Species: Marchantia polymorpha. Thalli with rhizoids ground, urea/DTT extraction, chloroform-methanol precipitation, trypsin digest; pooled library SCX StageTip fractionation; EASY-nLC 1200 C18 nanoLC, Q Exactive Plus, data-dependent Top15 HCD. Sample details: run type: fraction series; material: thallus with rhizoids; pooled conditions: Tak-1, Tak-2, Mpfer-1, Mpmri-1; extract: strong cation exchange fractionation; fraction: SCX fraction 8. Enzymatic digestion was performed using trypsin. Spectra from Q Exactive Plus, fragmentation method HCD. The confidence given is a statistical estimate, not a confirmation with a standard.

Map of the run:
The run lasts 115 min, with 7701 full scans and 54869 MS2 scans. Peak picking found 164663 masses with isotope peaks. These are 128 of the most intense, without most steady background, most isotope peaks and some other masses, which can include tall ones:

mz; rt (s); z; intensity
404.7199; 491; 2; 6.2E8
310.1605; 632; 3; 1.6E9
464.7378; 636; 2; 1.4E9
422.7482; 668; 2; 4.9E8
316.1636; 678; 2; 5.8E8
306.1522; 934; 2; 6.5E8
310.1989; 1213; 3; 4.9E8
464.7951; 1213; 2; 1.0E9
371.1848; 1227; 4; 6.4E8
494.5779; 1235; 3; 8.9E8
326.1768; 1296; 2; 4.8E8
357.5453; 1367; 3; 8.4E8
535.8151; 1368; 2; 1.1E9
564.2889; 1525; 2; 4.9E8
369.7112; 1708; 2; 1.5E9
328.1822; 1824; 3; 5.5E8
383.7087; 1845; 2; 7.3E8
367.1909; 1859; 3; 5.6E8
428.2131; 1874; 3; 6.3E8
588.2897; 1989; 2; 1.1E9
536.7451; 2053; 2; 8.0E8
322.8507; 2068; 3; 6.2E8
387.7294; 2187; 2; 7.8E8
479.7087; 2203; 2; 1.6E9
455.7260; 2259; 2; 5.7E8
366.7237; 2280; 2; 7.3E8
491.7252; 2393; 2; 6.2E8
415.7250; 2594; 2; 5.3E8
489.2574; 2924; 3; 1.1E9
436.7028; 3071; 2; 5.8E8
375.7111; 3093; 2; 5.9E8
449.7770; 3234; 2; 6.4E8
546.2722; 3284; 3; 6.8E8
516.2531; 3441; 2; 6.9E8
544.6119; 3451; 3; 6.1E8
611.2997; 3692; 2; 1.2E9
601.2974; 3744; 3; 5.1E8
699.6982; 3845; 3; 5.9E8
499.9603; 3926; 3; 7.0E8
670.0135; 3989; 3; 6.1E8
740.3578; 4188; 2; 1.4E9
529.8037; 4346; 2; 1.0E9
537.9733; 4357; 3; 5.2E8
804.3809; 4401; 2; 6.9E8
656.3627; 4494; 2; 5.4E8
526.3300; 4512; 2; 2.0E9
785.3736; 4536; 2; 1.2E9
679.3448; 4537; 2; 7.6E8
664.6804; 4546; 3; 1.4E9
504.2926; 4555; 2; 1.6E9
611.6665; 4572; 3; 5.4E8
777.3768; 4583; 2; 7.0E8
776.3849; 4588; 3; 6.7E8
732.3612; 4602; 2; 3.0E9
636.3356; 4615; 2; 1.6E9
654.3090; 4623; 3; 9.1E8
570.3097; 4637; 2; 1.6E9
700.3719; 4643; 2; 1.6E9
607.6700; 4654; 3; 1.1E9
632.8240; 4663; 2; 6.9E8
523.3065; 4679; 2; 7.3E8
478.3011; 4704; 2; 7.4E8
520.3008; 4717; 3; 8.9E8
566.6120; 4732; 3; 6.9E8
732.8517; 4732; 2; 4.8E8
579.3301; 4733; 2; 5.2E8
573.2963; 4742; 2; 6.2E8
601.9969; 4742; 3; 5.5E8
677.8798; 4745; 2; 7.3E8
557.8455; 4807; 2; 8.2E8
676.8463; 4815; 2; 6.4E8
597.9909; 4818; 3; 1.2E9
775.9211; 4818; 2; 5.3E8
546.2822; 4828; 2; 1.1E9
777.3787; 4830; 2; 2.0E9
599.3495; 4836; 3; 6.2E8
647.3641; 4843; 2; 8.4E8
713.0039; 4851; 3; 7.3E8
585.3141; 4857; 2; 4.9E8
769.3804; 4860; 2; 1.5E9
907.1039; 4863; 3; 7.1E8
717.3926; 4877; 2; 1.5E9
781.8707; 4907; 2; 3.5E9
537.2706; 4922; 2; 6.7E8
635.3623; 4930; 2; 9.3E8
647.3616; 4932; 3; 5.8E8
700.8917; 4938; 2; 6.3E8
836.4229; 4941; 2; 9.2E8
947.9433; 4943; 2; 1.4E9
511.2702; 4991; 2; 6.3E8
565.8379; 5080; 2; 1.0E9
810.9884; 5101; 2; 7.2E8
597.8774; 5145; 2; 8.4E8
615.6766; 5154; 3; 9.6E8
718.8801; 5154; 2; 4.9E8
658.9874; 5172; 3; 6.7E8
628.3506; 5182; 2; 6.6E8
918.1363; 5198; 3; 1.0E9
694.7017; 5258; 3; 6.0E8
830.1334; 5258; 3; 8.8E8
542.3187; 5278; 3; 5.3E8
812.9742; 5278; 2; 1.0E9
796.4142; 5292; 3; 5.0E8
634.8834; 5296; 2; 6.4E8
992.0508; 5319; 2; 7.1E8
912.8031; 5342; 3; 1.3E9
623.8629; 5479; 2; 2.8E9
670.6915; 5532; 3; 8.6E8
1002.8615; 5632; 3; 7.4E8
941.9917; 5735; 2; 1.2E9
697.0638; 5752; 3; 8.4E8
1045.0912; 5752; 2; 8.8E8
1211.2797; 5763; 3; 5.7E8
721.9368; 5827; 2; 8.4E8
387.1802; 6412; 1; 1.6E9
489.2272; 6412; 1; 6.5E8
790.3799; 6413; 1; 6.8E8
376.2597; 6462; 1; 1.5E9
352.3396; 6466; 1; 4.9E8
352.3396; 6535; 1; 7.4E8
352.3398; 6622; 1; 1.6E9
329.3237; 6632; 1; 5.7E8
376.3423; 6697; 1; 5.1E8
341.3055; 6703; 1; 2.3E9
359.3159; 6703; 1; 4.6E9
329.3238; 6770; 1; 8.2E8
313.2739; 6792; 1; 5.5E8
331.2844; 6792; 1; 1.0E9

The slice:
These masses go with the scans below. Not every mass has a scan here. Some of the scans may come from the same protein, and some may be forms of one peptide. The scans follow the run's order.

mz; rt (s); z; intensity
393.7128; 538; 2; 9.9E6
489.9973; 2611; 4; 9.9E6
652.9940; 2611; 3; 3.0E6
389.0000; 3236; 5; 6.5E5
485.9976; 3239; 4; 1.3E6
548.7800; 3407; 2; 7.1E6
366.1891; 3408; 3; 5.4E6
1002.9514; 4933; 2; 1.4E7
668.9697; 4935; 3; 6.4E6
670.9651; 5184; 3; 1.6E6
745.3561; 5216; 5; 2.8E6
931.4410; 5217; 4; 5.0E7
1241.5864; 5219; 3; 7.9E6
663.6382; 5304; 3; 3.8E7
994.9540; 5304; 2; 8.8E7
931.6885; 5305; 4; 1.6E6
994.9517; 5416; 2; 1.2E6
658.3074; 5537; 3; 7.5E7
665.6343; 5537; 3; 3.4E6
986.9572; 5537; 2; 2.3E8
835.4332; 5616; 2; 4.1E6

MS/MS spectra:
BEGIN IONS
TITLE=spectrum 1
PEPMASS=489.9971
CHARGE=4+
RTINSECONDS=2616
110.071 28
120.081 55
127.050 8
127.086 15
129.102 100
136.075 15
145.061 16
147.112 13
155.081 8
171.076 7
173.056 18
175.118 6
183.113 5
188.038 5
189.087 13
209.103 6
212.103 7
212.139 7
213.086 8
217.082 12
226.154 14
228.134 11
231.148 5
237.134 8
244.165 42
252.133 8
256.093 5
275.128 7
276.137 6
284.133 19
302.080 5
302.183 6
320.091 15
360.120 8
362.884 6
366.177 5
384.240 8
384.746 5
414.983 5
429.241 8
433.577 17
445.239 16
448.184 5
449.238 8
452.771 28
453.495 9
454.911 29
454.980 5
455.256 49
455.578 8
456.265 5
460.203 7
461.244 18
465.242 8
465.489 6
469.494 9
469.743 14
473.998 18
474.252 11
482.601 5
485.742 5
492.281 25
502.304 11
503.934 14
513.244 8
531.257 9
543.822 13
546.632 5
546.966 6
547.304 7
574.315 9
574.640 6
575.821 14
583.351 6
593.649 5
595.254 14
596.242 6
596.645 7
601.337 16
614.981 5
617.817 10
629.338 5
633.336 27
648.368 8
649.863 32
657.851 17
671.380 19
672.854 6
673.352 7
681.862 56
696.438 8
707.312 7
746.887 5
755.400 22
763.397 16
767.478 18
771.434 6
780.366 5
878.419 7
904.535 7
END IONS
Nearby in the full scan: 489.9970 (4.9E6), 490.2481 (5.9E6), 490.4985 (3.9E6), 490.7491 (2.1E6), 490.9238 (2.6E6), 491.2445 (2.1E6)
Annotated peaks: 147.112 [y1 +K] | 244.165 [y2 +P] | 455.256 [y4 +PN] | 228.134 [y4 2+] | 583.351 [y5 +K] | 696.438 [y6 +L] | 767.478 [y7 +A] | 384.240 [y7 2+] | 904.535 [y8 +H] | 452.771 [y8 2+] | 302.183 [y8 3+] | 502.304 [y9 2+ +V] | 575.821 [y10 2+ +M(ox)] | 633.336 [y11 2+ +D] | 681.862 [y12 2+ +P] | 454.911 [y12 3+] | 755.400 [y13 2+ +F] | 503.934 [y13 3+] | 546.632 [y14 3+ +K] | 173.056 [b2 +DG] | 320.091 [b3 +M(ox)] | 448.184 [b4 +K] | 595.254 [b5 +F] | 129.102 [y1-H2O] | 226.154 [y2-H2O] | 543.822 [y10-CH4SO 2+] | 601.337 [y11-CH4SO 2+] | 649.863 [y12-CH4SO 2+] | 672.854 [y12-H2O 2+] | 673.352 [y12-NH3 2+] | 746.887 [y13-NH3 2+] | 256.093 [b3-CH4SO] | 302.080 [b3-H2O] | 531.257 [b5-CH4SO] | 145.061 [a2] | 473.998 [p-CH4SO 4+] | 485.742 [p-NH3 4+] | 209.103 [internal HA] | 212.103 [internal PN] | 213.086 [internal PD] | 237.134 [internal VH] | 276.137 [internal M(ox)K] | 360.120 [internal PDM(ox)] | 110.071 [imm(H)] | 120.081 [imm(F)] | 474.252 [p-CH4SO 4+ M+1] | 546.966 [y14 3+ M+1] | 547.304 [y14 3+ M+2]
Best match: DGM(ox)KFPDM(ox)VHALKPNPK (99%)
From: Catalase (AXG93_3415s1390, A0A176WER9)

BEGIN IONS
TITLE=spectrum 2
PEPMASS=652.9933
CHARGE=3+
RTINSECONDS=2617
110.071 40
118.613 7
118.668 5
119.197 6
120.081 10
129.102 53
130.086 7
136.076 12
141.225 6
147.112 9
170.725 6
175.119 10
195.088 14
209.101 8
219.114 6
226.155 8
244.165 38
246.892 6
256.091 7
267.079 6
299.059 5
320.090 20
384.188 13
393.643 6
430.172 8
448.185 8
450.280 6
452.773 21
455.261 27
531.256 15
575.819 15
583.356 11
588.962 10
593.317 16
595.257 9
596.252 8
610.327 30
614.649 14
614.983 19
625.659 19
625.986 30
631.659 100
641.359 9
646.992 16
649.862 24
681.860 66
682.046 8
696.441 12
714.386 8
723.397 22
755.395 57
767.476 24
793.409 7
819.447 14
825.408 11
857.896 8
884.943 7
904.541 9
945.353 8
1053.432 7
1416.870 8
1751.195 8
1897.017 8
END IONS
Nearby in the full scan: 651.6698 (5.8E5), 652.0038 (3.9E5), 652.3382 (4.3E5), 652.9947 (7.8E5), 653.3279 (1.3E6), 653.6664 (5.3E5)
The same neutral mass as scan 1, at another charge and at about the same time. Recurring here: scan 1's y5, y6, y7, y8, y8 2+, y10 2+, y12 2+ and y13 2+.
Annotated peaks: 147.112 [y1 +K] | 244.165 [y2 +P] | 455.261 [y4 +PN] | 583.356 [y5 +K] | 696.441 [y6 +L] | 767.476 [y7 +A] | 904.541 [y8 +H] | 452.773 [y8 2+] | 575.819 [y10 2+ +M(ox)V] | 681.860 [y12 2+ +PD] | 755.395 [y13 2+ +F] | 819.447 [y14 2+ +K] | 614.649 [y16 3+ +GM(ox)] | 320.090 [b3 +DGM(ox)] | 448.185 [b4 +K] | 595.257 [b5 +F] | 1053.432 [b9] | 129.102 [y1-H2O] | 130.086 [y1-NH3] | 226.155 [y2-H2O] | 649.862 [y12-CH4SO 2+] | 723.397 [y13-CH4SO 2+] | 256.091 [b3-CH4SO] | 384.188 [b4-CH4SO] | 430.172 [b4-H2O] | 531.256 [b5-CH4SO] | 631.659 [p-CH4SO 3+] | 646.992 [p-H2O 3+] | 209.101 [internal HA] | 450.280 [internal HALK] | 596.252 [internal PDM(ox)VH] | 110.071 [imm(H)] | 120.081 [imm(F)] | 614.983 [y16 3+ M+1]
Best match: DGM(ox)KFPDM(ox)VHALKPNPK (99%)
From: Catalase (AXG93_3415s1390, A0A176WER9)

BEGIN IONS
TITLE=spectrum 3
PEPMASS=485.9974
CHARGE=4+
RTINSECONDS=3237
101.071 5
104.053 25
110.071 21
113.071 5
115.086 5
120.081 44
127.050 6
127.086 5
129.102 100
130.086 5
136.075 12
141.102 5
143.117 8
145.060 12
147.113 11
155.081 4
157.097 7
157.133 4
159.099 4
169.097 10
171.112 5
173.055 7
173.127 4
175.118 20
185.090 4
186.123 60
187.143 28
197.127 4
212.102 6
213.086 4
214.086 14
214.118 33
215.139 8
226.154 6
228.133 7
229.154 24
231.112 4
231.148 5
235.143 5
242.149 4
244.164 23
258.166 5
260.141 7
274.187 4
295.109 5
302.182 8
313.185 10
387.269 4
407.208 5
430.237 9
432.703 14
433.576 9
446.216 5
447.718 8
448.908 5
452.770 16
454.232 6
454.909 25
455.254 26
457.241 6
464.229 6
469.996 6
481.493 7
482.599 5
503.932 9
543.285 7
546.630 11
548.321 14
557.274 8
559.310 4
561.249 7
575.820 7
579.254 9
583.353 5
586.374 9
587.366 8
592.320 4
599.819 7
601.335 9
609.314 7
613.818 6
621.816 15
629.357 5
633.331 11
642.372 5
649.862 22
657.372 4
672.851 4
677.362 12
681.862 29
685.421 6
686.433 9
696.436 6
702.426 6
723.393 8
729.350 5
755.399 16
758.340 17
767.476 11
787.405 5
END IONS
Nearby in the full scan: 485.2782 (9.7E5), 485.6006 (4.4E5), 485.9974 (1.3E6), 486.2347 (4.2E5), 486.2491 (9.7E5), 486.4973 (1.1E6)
Compared with scan 2, the neutral mass is about 16.00 Da lighter. Shared peaks include that scan's y4, y5, y6, y7, y8 2+, y10 2+, y12 2+ and y13 2+. Moved by the same mass, divided by the ion's charge: scan 2's b5 to 579.254, y16 3+ to 609.314.
Annotated peaks: 147.113 [y1 +K] | 244.164 [y2 +P] | 455.254 [y4 +PN] | 228.133 [y4 2+] | 583.353 [y5 +K] | 696.436 [y6 +L] | 767.476 [y7 +A] | 452.770 [y8 2+ +H] | 302.182 [y8 3+] | 575.820 [y10 2+ +M(ox)V] | 633.331 [y11 2+ +D] | 681.862 [y12 2+ +P] | 454.909 [y12 3+] | 755.399 [y13 2+ +F] | 503.932 [y13 3+] | 546.630 [y14 3+ +K] | 609.314 [y16 3+ +GM] | 457.241 [y16 4+] | 173.055 [b2 +DG] | 579.254 [b5 +MKF] | 129.102 [y1-H2O] | 130.086 [y1-NH3] | 226.154 [y2-H2O] | 601.335 [y11-CH4SO 2+] | 649.862 [y12-CH4SO 2+] | 672.851 [y12-H2O 2+] | 723.393 [y13-CH4SO 2+] | 561.249 [b5-H2O] | 145.060 [a2] | 469.996 [p-CH4SO 4+] | 481.493 [p-H2O 4+] | 407.208 [internal MKF] | 464.229 [internal GMKF] | 104.053 [imm(M)] | 110.071 [imm(H)] | 120.081 [imm(F)]
Best match: DGMKFPDM(ox)VHALKPNPK (99%)
From: Catalase (AXG93_3415s1390, A0A176WER9)

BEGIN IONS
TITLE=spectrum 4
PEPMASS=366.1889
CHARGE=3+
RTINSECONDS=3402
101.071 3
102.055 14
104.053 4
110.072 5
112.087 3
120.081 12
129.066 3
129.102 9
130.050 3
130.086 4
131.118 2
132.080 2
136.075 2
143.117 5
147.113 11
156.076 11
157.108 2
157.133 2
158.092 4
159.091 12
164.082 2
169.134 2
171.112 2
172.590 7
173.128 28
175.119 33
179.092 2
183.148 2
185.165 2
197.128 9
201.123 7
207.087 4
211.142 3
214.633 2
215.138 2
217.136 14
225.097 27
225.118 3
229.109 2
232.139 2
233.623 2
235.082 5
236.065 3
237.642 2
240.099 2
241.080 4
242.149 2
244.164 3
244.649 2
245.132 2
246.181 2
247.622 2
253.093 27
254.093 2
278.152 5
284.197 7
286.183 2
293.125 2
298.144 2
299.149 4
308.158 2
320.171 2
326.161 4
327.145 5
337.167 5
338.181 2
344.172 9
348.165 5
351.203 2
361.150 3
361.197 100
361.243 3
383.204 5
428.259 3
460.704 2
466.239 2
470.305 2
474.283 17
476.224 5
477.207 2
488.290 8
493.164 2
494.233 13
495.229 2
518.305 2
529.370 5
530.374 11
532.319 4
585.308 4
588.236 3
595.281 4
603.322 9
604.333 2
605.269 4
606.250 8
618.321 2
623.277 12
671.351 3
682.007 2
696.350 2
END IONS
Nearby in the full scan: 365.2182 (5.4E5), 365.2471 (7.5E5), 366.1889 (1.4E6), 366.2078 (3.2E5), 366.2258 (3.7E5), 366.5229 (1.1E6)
Annotated peaks: 175.119 [y1 +R] | 361.197 [y2 +W] | 474.283 [y3 +I] | 237.642 [y3 2+] | 603.322 [y4 +E] | 253.093 [b2 +N(deam)H] | 494.233 [b4 +IQ] | 247.622 [b4 2+] | 623.277 [b5 +E] | 157.108 [y1-H2O] | 158.092 [y1-NH3] | 344.172 [y2-NH3] | 172.590 [y2-NH3 2+] | 585.308 [y4-H2O] | 235.082 [b2-H2O] | 236.065 [b2-NH3] | 348.165 [b3-H2O] | 476.224 [b4-H2O] | 477.207 [b4-NH3] | 605.269 [b5-H2O] | 606.250 [b5-NH3] | 225.097 [a2] | 338.181 [a3] | 466.239 [a4] | 595.281 [a5] | 242.149 [internal IQ] | 101.071 [imm(Q)] | 102.055 [imm(E)] | 110.072 [imm(H)] | 112.087 [imm(R-NH3)] | 159.091 [imm(W)]
Best match: N(deam)HIQEIWR (98%)
From: Catalase (AXG93_3415s1390, A0A176WER9)

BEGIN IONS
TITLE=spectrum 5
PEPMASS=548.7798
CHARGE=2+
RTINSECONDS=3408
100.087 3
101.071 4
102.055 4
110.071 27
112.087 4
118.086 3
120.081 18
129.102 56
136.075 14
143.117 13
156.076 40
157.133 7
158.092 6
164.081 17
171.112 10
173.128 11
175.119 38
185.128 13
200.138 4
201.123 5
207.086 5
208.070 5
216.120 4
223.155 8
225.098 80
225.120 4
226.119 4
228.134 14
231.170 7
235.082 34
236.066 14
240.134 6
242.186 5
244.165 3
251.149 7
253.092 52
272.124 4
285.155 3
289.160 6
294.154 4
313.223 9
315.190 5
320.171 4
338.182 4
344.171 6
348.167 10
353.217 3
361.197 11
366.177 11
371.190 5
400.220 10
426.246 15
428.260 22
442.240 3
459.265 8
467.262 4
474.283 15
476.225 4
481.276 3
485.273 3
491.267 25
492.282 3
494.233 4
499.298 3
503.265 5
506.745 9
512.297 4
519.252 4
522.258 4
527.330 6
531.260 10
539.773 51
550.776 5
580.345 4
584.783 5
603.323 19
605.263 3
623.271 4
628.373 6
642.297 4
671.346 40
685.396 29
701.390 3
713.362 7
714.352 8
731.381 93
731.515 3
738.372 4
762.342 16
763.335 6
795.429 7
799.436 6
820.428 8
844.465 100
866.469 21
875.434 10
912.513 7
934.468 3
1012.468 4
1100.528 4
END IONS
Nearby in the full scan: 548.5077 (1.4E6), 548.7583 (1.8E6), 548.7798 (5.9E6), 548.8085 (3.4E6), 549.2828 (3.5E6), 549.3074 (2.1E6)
Same neutral mass as scan 4, in a different charge state and at about the same time. Recurring here: that scan's b2, b4, b5, y1, y2, y3 and y4.
Annotated peaks: 175.119 [y1 +R] | 361.197 [y2 +W] | 474.283 [y3 +I] | 603.323 [y4 +E] | 731.381 [y5 +Q] | 844.465 [y6 +I] | 491.267 [y7 2+ +H] | 253.092 [b2 +N(deam)H] | 366.177 [b3 +I] | 494.233 [b4 +Q] | 623.271 [b5 +E] | 158.092 [y1-NH3] | 344.171 [y2-NH3] | 713.362 [y5-H2O] | 714.352 [y5-NH3] | 235.082 [b2-H2O] | 236.066 [b2-NH3] | 348.167 [b3-H2O] | 476.225 [b4-H2O] | 605.263 [b5-H2O] | 225.098 [a2] | 338.182 [a3] | 539.773 [p-H2O 2+] | 223.155 [internal HI-CO] | 251.149 [internal HI] | 371.190 [internal IQE] | 101.071 [imm(Q)] | 102.055 [imm(E)] | 110.071 [imm(H)] | 112.087 [imm(R-NH3)]
Best match: N(deam)HIQEIWR (99%)
From: Catalase (AXG93_3415s1390, A0A176WER9)

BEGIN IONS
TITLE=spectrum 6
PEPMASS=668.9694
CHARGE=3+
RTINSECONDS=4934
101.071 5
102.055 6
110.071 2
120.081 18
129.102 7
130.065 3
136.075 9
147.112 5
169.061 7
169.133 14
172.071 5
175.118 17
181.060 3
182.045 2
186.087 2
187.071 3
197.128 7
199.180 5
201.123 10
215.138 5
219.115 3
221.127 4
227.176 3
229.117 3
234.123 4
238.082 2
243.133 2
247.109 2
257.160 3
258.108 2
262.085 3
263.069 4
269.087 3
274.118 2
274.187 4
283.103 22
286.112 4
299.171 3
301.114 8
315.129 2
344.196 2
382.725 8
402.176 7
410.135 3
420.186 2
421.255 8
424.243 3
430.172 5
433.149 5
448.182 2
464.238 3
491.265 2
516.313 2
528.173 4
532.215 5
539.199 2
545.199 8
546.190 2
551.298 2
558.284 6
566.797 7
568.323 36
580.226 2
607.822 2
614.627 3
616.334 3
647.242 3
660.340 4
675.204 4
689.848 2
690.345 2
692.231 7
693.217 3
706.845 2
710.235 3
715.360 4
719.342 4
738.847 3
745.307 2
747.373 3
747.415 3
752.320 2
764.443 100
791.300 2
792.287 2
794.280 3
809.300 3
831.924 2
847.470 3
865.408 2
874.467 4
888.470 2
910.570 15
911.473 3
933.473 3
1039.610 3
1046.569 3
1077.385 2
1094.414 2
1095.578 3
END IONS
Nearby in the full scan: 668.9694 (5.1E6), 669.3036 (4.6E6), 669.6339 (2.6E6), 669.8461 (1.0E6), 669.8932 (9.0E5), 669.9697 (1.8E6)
Annotated peaks: 175.118 [y1 +R] | 274.187 [y2 +V] | 421.255 [y3 +F] | 568.323 [y4 +F] | 764.443 [y6 +PV] | 382.725 [y6 2+] | 911.473 [y7 +M(ox)] | 187.071 [b2 +EG] | 301.114 [b3 +N] | 448.182 [b4 +F] | 1094.414 [b10] | 257.160 [y2-NH3] | 551.298 [y4-NH3] | 747.415 [y6-NH3] | 169.061 [b2-H2O] | 283.103 [b3-H2O] | 430.172 [b4-H2O] | 545.199 [b5-H2O] | 692.231 [b6-H2O] | 693.217 [b6-NH3] | 791.300 [b7-H2O] | 792.287 [b7-NH3] | 1077.385 [b10-NH3] | 102.055 [a1] | 420.186 [a4] | 169.133 [internal PV-CO] | 172.071 [internal GN] | 197.128 [internal PV] | 219.115 [internal M(ox)V-CO] | 247.109 [internal M(ox)V] | 262.085 [internal NM(ox)] | 263.069 [internal DM(ox)] | 286.112 [internal GNN] | 344.196 [internal PVF] | 410.135 [internal FDM(ox)] | 433.149 [internal GNNM(ox)] | 491.265 [internal PVFF] | 120.081 [imm(F)]
Best match: EGNFDM(ox)VGNNM(ox)PVFFVR (99%)
From: Catalase (AXG93_3415s1390, A0A176WER9)

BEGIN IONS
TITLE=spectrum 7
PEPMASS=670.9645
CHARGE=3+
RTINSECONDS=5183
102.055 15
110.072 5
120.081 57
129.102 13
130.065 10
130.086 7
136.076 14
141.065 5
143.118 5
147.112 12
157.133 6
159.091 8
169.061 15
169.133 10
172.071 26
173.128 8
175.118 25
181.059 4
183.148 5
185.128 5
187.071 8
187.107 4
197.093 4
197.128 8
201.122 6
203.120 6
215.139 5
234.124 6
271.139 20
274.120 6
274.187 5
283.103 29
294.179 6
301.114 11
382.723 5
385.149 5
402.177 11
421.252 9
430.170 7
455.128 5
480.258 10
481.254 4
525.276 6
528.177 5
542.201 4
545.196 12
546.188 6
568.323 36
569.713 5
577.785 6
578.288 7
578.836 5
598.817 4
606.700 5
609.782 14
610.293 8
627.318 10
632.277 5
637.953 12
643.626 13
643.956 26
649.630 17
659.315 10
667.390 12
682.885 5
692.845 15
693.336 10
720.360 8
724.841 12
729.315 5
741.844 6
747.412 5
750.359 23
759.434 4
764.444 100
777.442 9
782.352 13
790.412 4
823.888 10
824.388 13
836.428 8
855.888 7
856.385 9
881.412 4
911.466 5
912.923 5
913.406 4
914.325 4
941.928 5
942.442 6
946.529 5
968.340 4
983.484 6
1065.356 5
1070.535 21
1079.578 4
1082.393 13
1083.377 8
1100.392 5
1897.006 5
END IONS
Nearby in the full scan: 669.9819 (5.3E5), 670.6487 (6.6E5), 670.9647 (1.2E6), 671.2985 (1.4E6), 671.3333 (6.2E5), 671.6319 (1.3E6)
Annotated peaks: nothing assigned
Best match: unknown

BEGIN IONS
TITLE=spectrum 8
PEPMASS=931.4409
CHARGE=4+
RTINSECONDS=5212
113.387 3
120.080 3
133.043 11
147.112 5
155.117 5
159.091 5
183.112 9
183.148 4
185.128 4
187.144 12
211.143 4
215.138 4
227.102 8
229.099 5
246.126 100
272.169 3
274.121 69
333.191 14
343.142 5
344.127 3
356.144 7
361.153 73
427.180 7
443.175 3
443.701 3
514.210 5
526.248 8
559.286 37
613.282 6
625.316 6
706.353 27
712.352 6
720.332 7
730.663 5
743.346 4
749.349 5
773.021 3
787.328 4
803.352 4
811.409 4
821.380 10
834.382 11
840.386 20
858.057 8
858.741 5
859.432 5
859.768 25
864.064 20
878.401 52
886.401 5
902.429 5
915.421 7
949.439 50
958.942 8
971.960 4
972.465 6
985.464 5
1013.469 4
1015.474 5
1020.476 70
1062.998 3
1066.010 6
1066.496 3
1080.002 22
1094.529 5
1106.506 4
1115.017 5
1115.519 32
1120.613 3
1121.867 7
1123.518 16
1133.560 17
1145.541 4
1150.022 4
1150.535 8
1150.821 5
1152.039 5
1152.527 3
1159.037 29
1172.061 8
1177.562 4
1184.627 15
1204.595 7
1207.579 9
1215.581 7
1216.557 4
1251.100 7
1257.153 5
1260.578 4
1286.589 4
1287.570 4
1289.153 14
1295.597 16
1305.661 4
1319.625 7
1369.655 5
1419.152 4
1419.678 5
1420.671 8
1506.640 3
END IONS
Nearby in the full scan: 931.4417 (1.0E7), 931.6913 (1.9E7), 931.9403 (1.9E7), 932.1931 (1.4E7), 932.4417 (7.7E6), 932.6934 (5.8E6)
Annotated peaks: 147.112 [y1 +K] | 333.191 [y2 +W] | 559.286 [y4 +PE] | 706.353 [y5 +F] | 821.380 [y6 +D] | 878.401 [y7 +G] | 949.439 [y8 +A] | 1020.476 [y9 +A] | 1133.560 [y10 +I] | 1204.595 [y11 +A] | 1319.625 [y12 +D] | 1420.671 [y13 +T] | 1150.535 [y33 3+] | 274.121 [b2 +C(cam)L] | 361.153 [b3 +S] | 787.328 [b7] | 886.401 [b8 +V] | 985.464 [b9 +V] | 730.663 [b21 3+] | 1152.039 [b22 2+ +L] | 840.386 [b24 3+ +TD] | 1295.597 [b25 2+ +A] | 864.064 [b25 3+] | 343.142 [b3-H2O] | 1286.589 [b25-H2O 2+] | 133.043 [a1] | 246.126 [a2] | 185.128 [internal AI] | 187.144 [internal LT-CO] | 215.138 [internal LT] | 227.102 [internal PE] | 356.144 [internal PEE] | 427.180 [internal PEEA] | 443.175 [internal SPEE] | 526.248 [internal PEEAV] | 625.316 [internal PEEAVV] | 120.080 [imm(F)] | 159.091 [imm(W)]
Best match: C(cam)LSPEEAVVVGGTNHSHATQDLTDAIAAGDFPEWK (99%)
From: Catalase (AXG93_3415s1390, A0A176WER9)

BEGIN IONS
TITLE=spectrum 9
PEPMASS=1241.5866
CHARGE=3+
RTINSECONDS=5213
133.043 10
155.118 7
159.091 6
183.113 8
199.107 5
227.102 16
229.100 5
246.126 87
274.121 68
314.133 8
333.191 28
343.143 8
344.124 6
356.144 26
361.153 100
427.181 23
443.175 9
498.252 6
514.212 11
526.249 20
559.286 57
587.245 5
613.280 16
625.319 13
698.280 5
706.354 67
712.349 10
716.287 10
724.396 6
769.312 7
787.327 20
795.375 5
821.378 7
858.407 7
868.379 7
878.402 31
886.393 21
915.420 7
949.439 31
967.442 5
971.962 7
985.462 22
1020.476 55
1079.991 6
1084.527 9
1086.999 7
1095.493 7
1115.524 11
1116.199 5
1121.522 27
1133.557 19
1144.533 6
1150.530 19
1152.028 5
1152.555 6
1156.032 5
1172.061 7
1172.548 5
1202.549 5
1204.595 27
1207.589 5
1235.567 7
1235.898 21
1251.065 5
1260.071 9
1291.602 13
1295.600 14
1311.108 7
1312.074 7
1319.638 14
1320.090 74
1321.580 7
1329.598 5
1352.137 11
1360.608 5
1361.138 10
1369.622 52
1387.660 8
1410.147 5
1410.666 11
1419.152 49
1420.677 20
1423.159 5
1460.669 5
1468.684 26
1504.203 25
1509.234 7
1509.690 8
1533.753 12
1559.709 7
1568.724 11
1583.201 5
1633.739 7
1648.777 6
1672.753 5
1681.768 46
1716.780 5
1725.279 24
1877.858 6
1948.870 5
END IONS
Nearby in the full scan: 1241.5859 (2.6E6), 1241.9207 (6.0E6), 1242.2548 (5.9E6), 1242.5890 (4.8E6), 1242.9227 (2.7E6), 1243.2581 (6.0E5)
Same neutral mass as scan 8, at another charge and at about the same time. Shared peaks include that scan's y6, y7, y8, y9, y10, y11, y12 and y13.
Annotated peaks: 333.191 [y2 +WK] | 559.286 [y4 +PE] | 706.354 [y5 +F] | 821.378 [y6 +D] | 878.402 [y7 +G] | 949.439 [y8 +A] | 1020.476 [y9 +A] | 1133.557 [y10 +I] | 1204.595 [y11 +A] | 1319.638 [y12 +D] | 1420.677 [y13 +T] | 1533.753 [y14 +L] | 1648.777 [y15 +D] | 1877.858 [y17 +TQ] | 1086.999 [y20 2+ +SHA] | 1291.602 [y24 2+] | 1320.090 [y25 2+ +G] | 1369.622 [y26 2+ +V] | 1419.152 [y27 2+ +V] | 1468.684 [y28 2+ +V] | 1504.203 [y29 2+ +A] | 1568.724 [y30 2+ +E] | 1681.768 [y32 2+ +PE] | 274.121 [b2 +C(cam)L] | 361.153 [b3 +S] | 587.245 [b5 +PE] | 716.287 [b6 +E] | 787.327 [b7 +A] | 886.393 [b8 +V] | 985.462 [b9 +V] | 1084.527 [b10 +V] | 1095.493 [b21 2+] | 1152.028 [b22 2+ +L] | 1202.549 [b23 2+ +T] | 1260.071 [b24 2+ +D] | 1295.600 [b25 2+ +A] | 1352.137 [b26 2+ +I] | 1387.660 [b27 2+ +A] | 1423.159 [b28 2+ +A] | 1311.108 [y25-H2O 2+] | 1361.138 [y26-NH3 2+] | 1410.147 [y27-H2O 2+] | 1410.666 [y27-NH3 2+] | 1716.780 [y33-NH3 2+] | 343.143 [b3-H2O] | 698.280 [b6-H2O] | 769.312 [b7-H2O] | 868.379 [b8-H2O] | 967.442 [b9-H2O] | 1251.065 [b24-H2O 2+] | 133.043 [a1] | 246.126 [a2] | 1235.567 [p-H2O 3+] | 1235.898 [p-NH3 3+] | 199.107 [internal PE-CO] | 227.102 [internal PE] | 314.133 [internal SPE] | 356.144 [internal PEE] | 427.181 [internal PEEA] | 443.175 [internal SPEE] | 526.249 [internal PEEAV] | 625.319 [internal PEEAVV] | 159.091 [imm(W)]
Best match: C(cam)LSPEEAVVVGGTNHSHATQDLTDAIAAGDFPEWK (99%)
From: Catalase (AXG93_3415s1390, A0A176WER9)

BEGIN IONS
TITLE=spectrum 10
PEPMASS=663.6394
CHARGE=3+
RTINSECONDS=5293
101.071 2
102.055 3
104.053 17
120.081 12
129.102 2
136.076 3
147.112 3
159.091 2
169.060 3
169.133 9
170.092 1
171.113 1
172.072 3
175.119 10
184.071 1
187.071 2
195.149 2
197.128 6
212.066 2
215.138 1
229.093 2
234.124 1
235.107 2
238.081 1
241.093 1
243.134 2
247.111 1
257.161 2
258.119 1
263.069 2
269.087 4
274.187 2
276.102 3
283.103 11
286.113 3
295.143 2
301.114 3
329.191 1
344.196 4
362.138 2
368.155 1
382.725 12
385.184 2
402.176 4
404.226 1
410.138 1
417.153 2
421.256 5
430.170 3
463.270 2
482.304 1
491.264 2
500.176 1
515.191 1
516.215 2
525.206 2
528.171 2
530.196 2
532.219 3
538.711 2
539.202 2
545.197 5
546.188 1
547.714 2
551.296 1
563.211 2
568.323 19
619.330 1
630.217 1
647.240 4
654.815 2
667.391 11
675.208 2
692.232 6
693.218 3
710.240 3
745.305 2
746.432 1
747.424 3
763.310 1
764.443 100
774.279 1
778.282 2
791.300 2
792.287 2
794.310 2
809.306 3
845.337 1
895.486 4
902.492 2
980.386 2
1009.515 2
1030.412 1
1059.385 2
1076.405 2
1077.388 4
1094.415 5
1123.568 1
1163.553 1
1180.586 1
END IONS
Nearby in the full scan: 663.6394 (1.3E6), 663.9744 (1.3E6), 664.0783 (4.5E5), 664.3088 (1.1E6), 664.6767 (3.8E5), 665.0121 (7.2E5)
Compared with scan 6, the neutral mass is about 15.99 Da lighter. Shared peaks include that scan's b3, b10, y1, y2, y3, y4, y6 and y6 2+. Moved by the same mass: scan 6's y7 to 895.486.
Annotated peaks: 175.119 [y1 +R] | 274.187 [y2 +V] | 421.256 [y3 +F] | 568.323 [y4 +F] | 667.391 [y5 +V] | 764.443 [y6 +P] | 382.725 [y6 2+] | 895.486 [y7 +M] | 1123.568 [y9 +NN] | 1180.586 [y10 +G] | 187.071 [b2 +EG] | 301.114 [b3 +N] | 563.211 [b5 +FD] | 710.240 [b6 +M(ox)] | 809.306 [b7 +V] | 1094.415 [b10 +GNN] | 257.161 [y2-NH3] | 404.226 [y3-NH3] | 551.296 [y4-NH3] | 747.424 [y6-NH3] | 1163.553 [y10-NH3] | 169.060 [b2-H2O] | 283.103 [b3-H2O] | 430.170 [b4-H2O] | 545.197 [b5-H2O] | 692.232 [b6-H2O] | 693.218 [b6-NH3] | 791.300 [b7-H2O] | 792.287 [b7-NH3] | 1076.405 [b10-H2O] | 1077.388 [b10-NH3] | 102.055 [a1] | 169.133 [internal PV-CO] | 172.072 [internal GN] | 197.128 [internal PV] | 229.093 [internal NN] | 247.111 [internal M(ox)V] | 263.069 [internal DM(ox)] | 286.113 [internal GNN] | 295.143 [internal FF] | 344.196 [internal PVF] | 362.138 [internal DM(ox)V] | 385.184 [internal VGNN] | 410.138 [internal FDM(ox)] | 417.153 [internal GNNM] | 491.264 [internal PVFF] | 104.053 [imm(M)] | 120.081 [imm(F)]
Best match: EGNFDM(ox)VGNNMPVFFVR (99%)
From: Catalase (AXG93_3415s1390, A0A176WER9)

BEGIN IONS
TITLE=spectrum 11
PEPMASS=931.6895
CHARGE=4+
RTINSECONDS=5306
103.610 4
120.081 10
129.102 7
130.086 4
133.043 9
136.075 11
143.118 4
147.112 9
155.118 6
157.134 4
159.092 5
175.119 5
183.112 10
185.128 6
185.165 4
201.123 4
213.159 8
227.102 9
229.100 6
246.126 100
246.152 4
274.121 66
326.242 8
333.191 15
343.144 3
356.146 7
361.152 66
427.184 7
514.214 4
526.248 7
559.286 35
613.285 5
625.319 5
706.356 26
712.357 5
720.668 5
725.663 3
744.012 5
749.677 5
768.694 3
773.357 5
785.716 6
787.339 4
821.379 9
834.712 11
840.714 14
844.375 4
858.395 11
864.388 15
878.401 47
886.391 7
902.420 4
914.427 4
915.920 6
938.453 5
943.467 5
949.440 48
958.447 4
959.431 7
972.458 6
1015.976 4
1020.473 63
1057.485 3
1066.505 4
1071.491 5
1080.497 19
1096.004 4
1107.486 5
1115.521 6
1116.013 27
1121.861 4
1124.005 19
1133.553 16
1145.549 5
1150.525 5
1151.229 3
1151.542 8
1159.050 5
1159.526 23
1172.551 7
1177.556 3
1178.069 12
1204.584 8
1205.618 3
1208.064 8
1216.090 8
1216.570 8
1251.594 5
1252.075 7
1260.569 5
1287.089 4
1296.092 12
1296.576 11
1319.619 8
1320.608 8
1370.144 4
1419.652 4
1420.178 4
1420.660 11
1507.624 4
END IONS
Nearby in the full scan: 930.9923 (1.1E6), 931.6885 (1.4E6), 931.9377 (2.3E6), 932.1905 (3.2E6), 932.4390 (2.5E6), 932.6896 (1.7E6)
Against scan 9, this peptide measures about 0.99 Da heavier. The peaks in common include that scan's y6, y7, y8, y9, y10, y11, y12 and y13. Shifted by that mass, divided by the ion's charge: that scan's b21 2+ to 1096.004, b24 2+ to 1260.569, b25 2+ to 1296.092, y25 2+ to 1320.608, y26 2+ to 1370.144.
Annotated peaks: 147.112 [y1 +K] | 333.191 [y2 +W] | 559.286 [y4 +PE] | 706.356 [y5 +F] | 821.379 [y6 +D] | 878.401 [y7 +G] | 949.440 [y8 +A] | 1020.473 [y9 +A] | 1133.553 [y10 +I] | 1204.584 [y11 +A] | 1319.619 [y12 +D] | 1420.660 [y13 +T] | 1320.608 [y25 2+] | 1370.144 [y26 2+ +V] | 1419.652 [y27 2+ +V] | 1121.861 [y32 3+] | 274.121 [b2 +C(cam)L] | 361.152 [b3 +S] | 787.339 [b7] | 886.391 [b8 +V] | 1096.004 [b21 2+] | 768.694 [b22 3+ +L] | 1260.569 [b24 2+ +TD] | 840.714 [b24 3+] | 1296.092 [b25 2+ +A] | 864.388 [b25 3+] | 129.102 [y1-H2O] | 130.086 [y1-NH3] | 343.144 [b3-H2O] | 1066.505 [b10-H2O] | 1252.075 [b24-NH3 2+] | 1287.089 [b25-H2O 2+] | 133.043 [a1] | 246.126 [a2] | 858.395 [a8] | 157.134 [internal AI-CO] | 183.112 [internal LS-H2O] | 185.128 [internal AI] | 201.123 [internal LS] | 227.102 [internal PE] | 356.146 [internal PEE] | 427.184 [internal PEEA] | 526.248 [internal PEEAV] | 625.319 [internal PEEAVV] | 120.081 [imm(F)] | 159.092 [imm(W)]
Best match: C(cam)LSPEEAVVVGGTN(deam)HSHATQDLTDAIAAGDFPEWK (55%) or C(cam)LSPEEAVVVGGTNHSHATQ(deam)DLTDAIAAGDFPEWK (25%)
Too few site-determining ions to place the modification firmly.
From: Catalase (AXG93_3415s1390, A0A176WER9)

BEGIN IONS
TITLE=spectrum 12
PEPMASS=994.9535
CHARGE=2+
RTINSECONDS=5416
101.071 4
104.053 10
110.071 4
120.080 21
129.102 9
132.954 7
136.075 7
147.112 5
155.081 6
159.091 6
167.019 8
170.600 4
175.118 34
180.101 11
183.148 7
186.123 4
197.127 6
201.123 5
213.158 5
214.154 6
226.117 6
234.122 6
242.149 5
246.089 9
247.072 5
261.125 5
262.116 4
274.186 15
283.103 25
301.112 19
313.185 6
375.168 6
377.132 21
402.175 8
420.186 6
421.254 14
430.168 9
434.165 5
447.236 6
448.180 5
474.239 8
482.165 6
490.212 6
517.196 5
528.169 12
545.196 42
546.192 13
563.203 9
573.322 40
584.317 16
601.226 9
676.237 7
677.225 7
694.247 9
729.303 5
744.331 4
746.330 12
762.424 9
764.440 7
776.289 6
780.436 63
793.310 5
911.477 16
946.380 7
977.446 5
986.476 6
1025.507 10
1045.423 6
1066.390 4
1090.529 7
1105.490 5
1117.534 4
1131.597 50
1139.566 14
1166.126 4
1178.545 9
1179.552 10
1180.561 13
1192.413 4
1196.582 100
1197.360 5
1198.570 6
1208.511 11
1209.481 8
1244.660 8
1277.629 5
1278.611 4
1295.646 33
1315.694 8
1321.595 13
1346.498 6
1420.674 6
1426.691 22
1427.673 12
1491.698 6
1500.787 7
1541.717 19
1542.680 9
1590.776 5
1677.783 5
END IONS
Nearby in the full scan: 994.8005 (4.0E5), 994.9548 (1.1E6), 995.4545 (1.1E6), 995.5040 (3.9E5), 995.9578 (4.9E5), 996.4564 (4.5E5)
Same neutral mass as scan 10, in a different charge state, but 2 min later. A modification may sit on another residue here, which would move the fragments between the two sites. Recurring here: that scan's b3, b5, y1, y2, y3 and y6.
Annotated peaks: 175.118 [y1 +R] | 274.186 [y2 +V] | 421.254 [y3 +F] | 764.440 [y6 +PVF] | 911.477 [y7 +M(ox)] | 1139.566 [y9 +NN] | 1196.582 [y10 +G] | 1295.646 [y11 +V] | 1426.691 [y12 +M] | 1541.717 [y13 +D] | 301.112 [b3 +EGN] | 448.180 [b4 +F] | 563.203 [b5 +D] | 694.247 [b6 +M] | 793.310 [b7 +V] | 1179.552 [y10-NH3] | 283.103 [b3-H2O] | 430.168 [b4-H2O] | 545.196 [b5-H2O] | 676.237 [b6-H2O] | 677.225 [b6-NH3] | 776.289 [b7-NH3] | 420.186 [a4] | 197.127 [internal PV] | 234.122 [internal NF-CO] | 247.072 [internal DM] | 262.116 [internal NF] | 434.165 [internal GNFD] | 104.053 [imm(M)] | 120.080 [imm(F)] | 1180.561 [y10-NH3 M+1]
Best match: EGNFDMVGNNM(ox)PVFFVR (98%)
From: Catalase (AXG93_3415s1390, A0A176WER9)
Probable co-eluting peptide: NMMIGQAIPSNFIPSIEK, 2+, precursor 995.51. Ions: 147.112 [y1] | 246.089 [b2] | 377.132 [b3] | 490.212 [b4] | 573.322 [y5] | 746.330 [b7] | 1131.597 [y10]

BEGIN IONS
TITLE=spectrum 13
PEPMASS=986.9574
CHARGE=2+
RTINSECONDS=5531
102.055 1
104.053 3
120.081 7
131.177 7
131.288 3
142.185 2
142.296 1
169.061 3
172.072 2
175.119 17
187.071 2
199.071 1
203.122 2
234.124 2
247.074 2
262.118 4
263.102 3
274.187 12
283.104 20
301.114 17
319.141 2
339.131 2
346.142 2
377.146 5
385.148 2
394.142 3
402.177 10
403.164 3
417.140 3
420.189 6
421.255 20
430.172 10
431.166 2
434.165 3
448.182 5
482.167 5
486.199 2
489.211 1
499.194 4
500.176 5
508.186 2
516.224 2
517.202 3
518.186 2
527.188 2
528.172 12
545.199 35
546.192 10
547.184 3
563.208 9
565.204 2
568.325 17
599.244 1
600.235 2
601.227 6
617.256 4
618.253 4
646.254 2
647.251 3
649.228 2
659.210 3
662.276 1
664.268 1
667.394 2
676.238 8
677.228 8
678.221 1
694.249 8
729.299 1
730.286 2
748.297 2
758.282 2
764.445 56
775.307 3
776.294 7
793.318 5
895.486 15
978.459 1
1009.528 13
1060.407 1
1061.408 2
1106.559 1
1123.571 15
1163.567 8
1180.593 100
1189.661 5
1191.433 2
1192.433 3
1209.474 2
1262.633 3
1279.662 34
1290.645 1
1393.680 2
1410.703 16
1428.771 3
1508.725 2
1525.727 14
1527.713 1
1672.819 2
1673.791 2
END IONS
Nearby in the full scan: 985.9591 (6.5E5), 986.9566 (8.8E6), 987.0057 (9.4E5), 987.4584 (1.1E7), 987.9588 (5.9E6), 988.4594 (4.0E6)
Compared with scan 12, the neutral mass is about 15.99 Da lighter. Shared peaks include scan 12's b4, b5, b6, b7, y1, y2, y3 and y6. Moved by the same mass: that scan's y7 to 895.486, y9 to 1123.571, y10 to 1180.593, y11 to 1279.662, y12 to 1410.703.
Annotated peaks: 175.119 [y1 +R] | 274.187 [y2 +V] | 421.255 [y3 +F] | 568.325 [y4 +F] | 667.394 [y5 +V] | 764.445 [y6 +P] | 895.486 [y7 +M] | 1009.528 [y8 +N] | 1123.571 [y9 +N] | 1180.593 [y10 +G] | 1279.662 [y11 +V] | 1410.703 [y12 +M] | 1525.727 [y13 +D] | 187.071 [b2 +EG] | 301.114 [b3 +N] | 448.182 [b4 +F] | 563.208 [b5 +D] | 694.249 [b6 +M] | 793.318 [b7 +V] | 1209.474 [b11] | 1163.567 [y10-NH3] | 1262.633 [y11-NH3] | 1393.680 [y12-NH3] | 169.061 [b2-H2O] | 283.104 [b3-H2O] | 430.172 [b4-H2O] | 545.199 [b5-H2O] | 676.238 [b6-H2O] | 677.228 [b6-NH3] | 775.307 [b7-H2O] | 776.294 [b7-NH3] | 1060.407 [b10-H2O] | 1061.408 [b10-NH3] | 1192.433 [b11-NH3] | 102.055 [a1] | 420.189 [a4] | 172.072 [internal GN] | 234.124 [internal NF-CO] | 247.074 [internal DM] | 262.118 [internal NF] | 263.102 [internal FD] | 319.141 [internal GNF] | 346.142 [internal DMV] | 377.146 [internal NFD] | 394.142 [internal FDM] | 403.164 [internal DMVG] | 434.165 [internal GNFD] | 508.186 [internal NFDM] | 104.053 [imm(M)] | 120.081 [imm(F)]
Best match: EGNFDMVGNNMPVFFVR (99%)
From: Catalase (AXG93_3415s1390, A0A176WER9)

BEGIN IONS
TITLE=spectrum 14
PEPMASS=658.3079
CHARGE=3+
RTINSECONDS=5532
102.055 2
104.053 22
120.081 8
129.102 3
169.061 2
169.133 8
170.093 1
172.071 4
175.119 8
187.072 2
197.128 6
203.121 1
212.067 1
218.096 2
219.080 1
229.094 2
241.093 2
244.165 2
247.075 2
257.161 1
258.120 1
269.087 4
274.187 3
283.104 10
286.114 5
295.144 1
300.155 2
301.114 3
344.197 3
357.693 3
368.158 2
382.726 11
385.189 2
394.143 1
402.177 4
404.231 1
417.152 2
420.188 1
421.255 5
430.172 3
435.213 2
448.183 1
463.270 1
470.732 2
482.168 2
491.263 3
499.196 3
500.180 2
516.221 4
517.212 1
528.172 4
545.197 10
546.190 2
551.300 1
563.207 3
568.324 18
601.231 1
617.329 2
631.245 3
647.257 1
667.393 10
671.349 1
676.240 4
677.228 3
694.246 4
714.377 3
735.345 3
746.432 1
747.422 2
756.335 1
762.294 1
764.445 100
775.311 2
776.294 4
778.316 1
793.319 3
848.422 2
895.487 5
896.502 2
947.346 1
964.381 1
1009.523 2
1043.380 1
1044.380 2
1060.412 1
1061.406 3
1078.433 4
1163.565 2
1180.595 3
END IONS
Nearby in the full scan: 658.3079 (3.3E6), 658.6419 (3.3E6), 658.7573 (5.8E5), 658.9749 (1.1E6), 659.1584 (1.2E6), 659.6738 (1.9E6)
The same neutral mass as scan 13, in a different charge state and at about the same time. Recurring here: scan 13's y2, y3, y4, y5, y6, y7, y8 and y10.
Annotated peaks: 175.119 [y1 +R] | 274.187 [y2 +V] | 421.255 [y3 +F] | 568.324 [y4 +F] | 667.393 [y5 +V] | 764.445 [y6 +P] | 382.726 [y6 2+] | 895.487 [y7 +M] | 1009.523 [y8 +N] | 1180.595 [y10 +GN] | 187.072 [b2 +EG] | 301.114 [b3 +N] | 448.183 [b4 +F] | 563.207 [b5 +D] | 694.246 [b6 +M] | 793.319 [b7 +V] | 964.381 [b9 +GN] | 1078.433 [b10 +N] | 257.161 [y2-NH3] | 404.231 [y3-NH3] | 551.300 [y4-NH3] | 747.422 [y6-NH3] | 1163.565 [y10-NH3] | 169.061 [b2-H2O] | 283.104 [b3-H2O] | 430.172 [b4-H2O] | 545.197 [b5-H2O] | 676.240 [b6-H2O] | 677.228 [b6-NH3] | 775.311 [b7-H2O] | 776.294 [b7-NH3] | 1060.412 [b10-H2O] | 1061.406 [b10-NH3] | 102.055 [a1] | 420.188 [a4] | 169.133 [internal PV-CO] | 172.071 [internal GN] | 197.128 [internal PV] | 219.080 [internal DM-CO] | 229.094 [internal NN] | 247.075 [internal DM] | 286.114 [internal GNN] | 295.144 [internal FF] | 344.197 [internal PVF] | 394.143 [internal FDM] | 402.177 [internal MVGN] | 417.152 [internal GNNM] | 491.263 [internal PVFF] | 104.053 [imm(M)] | 120.081 [imm(F)]
Best match: EGNFDMVGNNMPVFFVR (99%)
From: Catalase (AXG93_3415s1390, A0A176WER9)

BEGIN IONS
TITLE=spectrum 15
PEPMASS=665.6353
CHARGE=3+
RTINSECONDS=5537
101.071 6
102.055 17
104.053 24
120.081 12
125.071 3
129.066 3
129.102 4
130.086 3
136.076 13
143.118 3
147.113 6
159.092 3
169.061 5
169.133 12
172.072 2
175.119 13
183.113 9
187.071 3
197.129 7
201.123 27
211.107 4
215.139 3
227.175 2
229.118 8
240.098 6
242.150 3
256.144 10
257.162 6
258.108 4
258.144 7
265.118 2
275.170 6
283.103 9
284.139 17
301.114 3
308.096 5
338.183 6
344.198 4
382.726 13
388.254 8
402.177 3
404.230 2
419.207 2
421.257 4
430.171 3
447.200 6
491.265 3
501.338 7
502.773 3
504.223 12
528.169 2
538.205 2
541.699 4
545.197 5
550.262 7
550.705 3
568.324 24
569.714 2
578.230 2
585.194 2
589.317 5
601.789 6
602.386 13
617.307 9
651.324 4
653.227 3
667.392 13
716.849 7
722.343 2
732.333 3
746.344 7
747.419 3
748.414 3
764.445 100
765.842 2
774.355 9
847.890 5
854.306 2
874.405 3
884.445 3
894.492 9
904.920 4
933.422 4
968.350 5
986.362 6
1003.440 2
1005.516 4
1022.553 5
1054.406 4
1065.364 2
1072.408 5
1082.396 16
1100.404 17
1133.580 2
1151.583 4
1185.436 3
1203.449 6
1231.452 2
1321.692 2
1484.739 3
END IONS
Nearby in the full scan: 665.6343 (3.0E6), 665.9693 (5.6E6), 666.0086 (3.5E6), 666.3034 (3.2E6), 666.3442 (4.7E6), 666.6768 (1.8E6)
Annotated peaks: nothing assigned
Best match: unknown

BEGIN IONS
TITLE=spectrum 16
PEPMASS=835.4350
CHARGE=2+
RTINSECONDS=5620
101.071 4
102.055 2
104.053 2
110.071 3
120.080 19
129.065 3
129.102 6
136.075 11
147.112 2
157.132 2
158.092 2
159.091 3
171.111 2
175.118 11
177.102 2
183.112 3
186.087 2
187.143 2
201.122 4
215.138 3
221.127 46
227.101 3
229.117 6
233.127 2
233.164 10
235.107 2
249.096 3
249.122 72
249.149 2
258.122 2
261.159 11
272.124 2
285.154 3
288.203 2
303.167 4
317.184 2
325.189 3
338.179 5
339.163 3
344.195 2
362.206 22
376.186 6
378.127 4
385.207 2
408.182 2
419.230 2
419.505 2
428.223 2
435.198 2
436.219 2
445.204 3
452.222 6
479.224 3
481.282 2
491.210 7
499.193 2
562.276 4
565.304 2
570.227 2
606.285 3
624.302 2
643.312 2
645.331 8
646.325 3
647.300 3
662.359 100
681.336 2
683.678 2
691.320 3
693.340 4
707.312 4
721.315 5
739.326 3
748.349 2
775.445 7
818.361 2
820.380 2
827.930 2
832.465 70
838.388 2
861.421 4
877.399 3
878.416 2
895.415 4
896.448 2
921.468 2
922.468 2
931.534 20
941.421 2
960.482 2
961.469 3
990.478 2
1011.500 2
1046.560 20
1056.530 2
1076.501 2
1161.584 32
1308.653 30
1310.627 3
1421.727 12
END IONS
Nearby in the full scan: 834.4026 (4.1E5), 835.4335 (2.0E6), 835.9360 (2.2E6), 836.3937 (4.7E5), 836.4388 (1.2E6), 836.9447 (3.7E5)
Annotated peaks: 175.118 [y1 +R] | 338.179 [y2 +Y] | 452.222 [y3 +N] | 565.304 [y4 +L] | 662.359 [y5 +P] | 775.445 [y6 +I] | 832.465 [y7 +G] | 931.534 [y8 +V] | 1046.560 [y9 +D] | 1161.584 [y10 +D] | 1308.653 [y11 +F] | 1421.727 [y12 +L] | 249.122 [b2 +TF] | 362.206 [b3 +L] | 624.302 [b5 +FD] | 739.326 [b6 +D] | 838.388 [b7 +V] | 895.415 [b8 +G] | 158.092 [y1-NH3] | 435.198 [y3-NH3] | 645.331 [y5-NH3] | 344.195 [b3-H2O] | 606.285 [b5-H2O] | 721.315 [b6-H2O] | 820.380 [b7-H2O] | 877.399 [b8-H2O] | 221.127 [a2] | 171.111 [internal GI] | 233.164 [internal FL-CO] | 261.159 [internal FL] | 272.124 [internal DVG] | 376.186 [internal LFD] | 378.127 [internal FDD] | 385.207 [internal DVGI] | 491.210 [internal LFDD] | 120.080 [imm(F)] | 136.075 [imm(Y)]
Best match: TFLFDDVGIPLNYR (99%)
From: Catalase (AXG93_3415s1390, A0A176WER9)

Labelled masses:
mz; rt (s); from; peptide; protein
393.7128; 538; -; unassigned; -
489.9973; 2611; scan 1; DGM(ox)KFPDM(ox)VHALKPNPK; Catalase (A0A176WER9)
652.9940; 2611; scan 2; DGM(ox)KFPDM(ox)VHALKPNPK; Catalase (A0A176WER9)
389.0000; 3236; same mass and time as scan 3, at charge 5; DGMKFPDM(ox)VHALKPNPK; Catalase (A0A176WER9)
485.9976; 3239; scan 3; DGMKFPDM(ox)VHALKPNPK; Catalase (A0A176WER9)
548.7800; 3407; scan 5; N(deam)HIQEIWR; Catalase (A0A176WER9)
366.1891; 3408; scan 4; N(deam)HIQEIWR; Catalase (A0A176WER9)
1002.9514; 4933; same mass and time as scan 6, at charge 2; EGNFDM(ox)VGNNM(ox)PVFFVR; Catalase (A0A176WER9)
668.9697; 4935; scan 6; EGNFDM(ox)VGNNM(ox)PVFFVR; Catalase (A0A176WER9)
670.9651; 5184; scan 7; unassigned; -
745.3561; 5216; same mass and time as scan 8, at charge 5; C(cam)LSPEEAVVVGGTNHSHATQDLTDAIAAGDFPEWK; Catalase (A0A176WER9)
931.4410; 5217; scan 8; C(cam)LSPEEAVVVGGTNHSHATQDLTDAIAAGDFPEWK; Catalase (A0A176WER9)
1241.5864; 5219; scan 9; C(cam)LSPEEAVVVGGTNHSHATQDLTDAIAAGDFPEWK; Catalase (A0A176WER9)
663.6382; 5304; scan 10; EGNFDM(ox)VGNNMPVFFVR; Catalase (A0A176WER9)
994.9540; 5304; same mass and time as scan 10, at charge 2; EGNFDM(ox)VGNNMPVFFVR; Catalase (A0A176WER9)
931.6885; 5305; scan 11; C(cam)LSPEEAVVVGGTN(deam)HSHATQDLTDAIAAGDFPEWK (site uncertain); Catalase (A0A176WER9)
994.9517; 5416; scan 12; EGNFDMVGNNM(ox)PVFFVR; Catalase (A0A176WER9)
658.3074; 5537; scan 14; EGNFDMVGNNMPVFFVR; Catalase (A0A176WER9)
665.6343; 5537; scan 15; unassigned; -
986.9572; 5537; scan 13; EGNFDMVGNNMPVFFVR; Catalase (A0A176WER9)
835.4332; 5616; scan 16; TFLFDDVGIPLNYR; Catalase (A0A176WER9)

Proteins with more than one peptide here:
- Scans 1, 2, 3, 4, 5, 6, 8, 9, 10, 11, 12, 13, 14 and 16: 5 peptides of Catalase (AXG93_3415s1390, A0A176WER9). These scans cover residues 195-236, 252-265 and 299-333 of its 557 residues.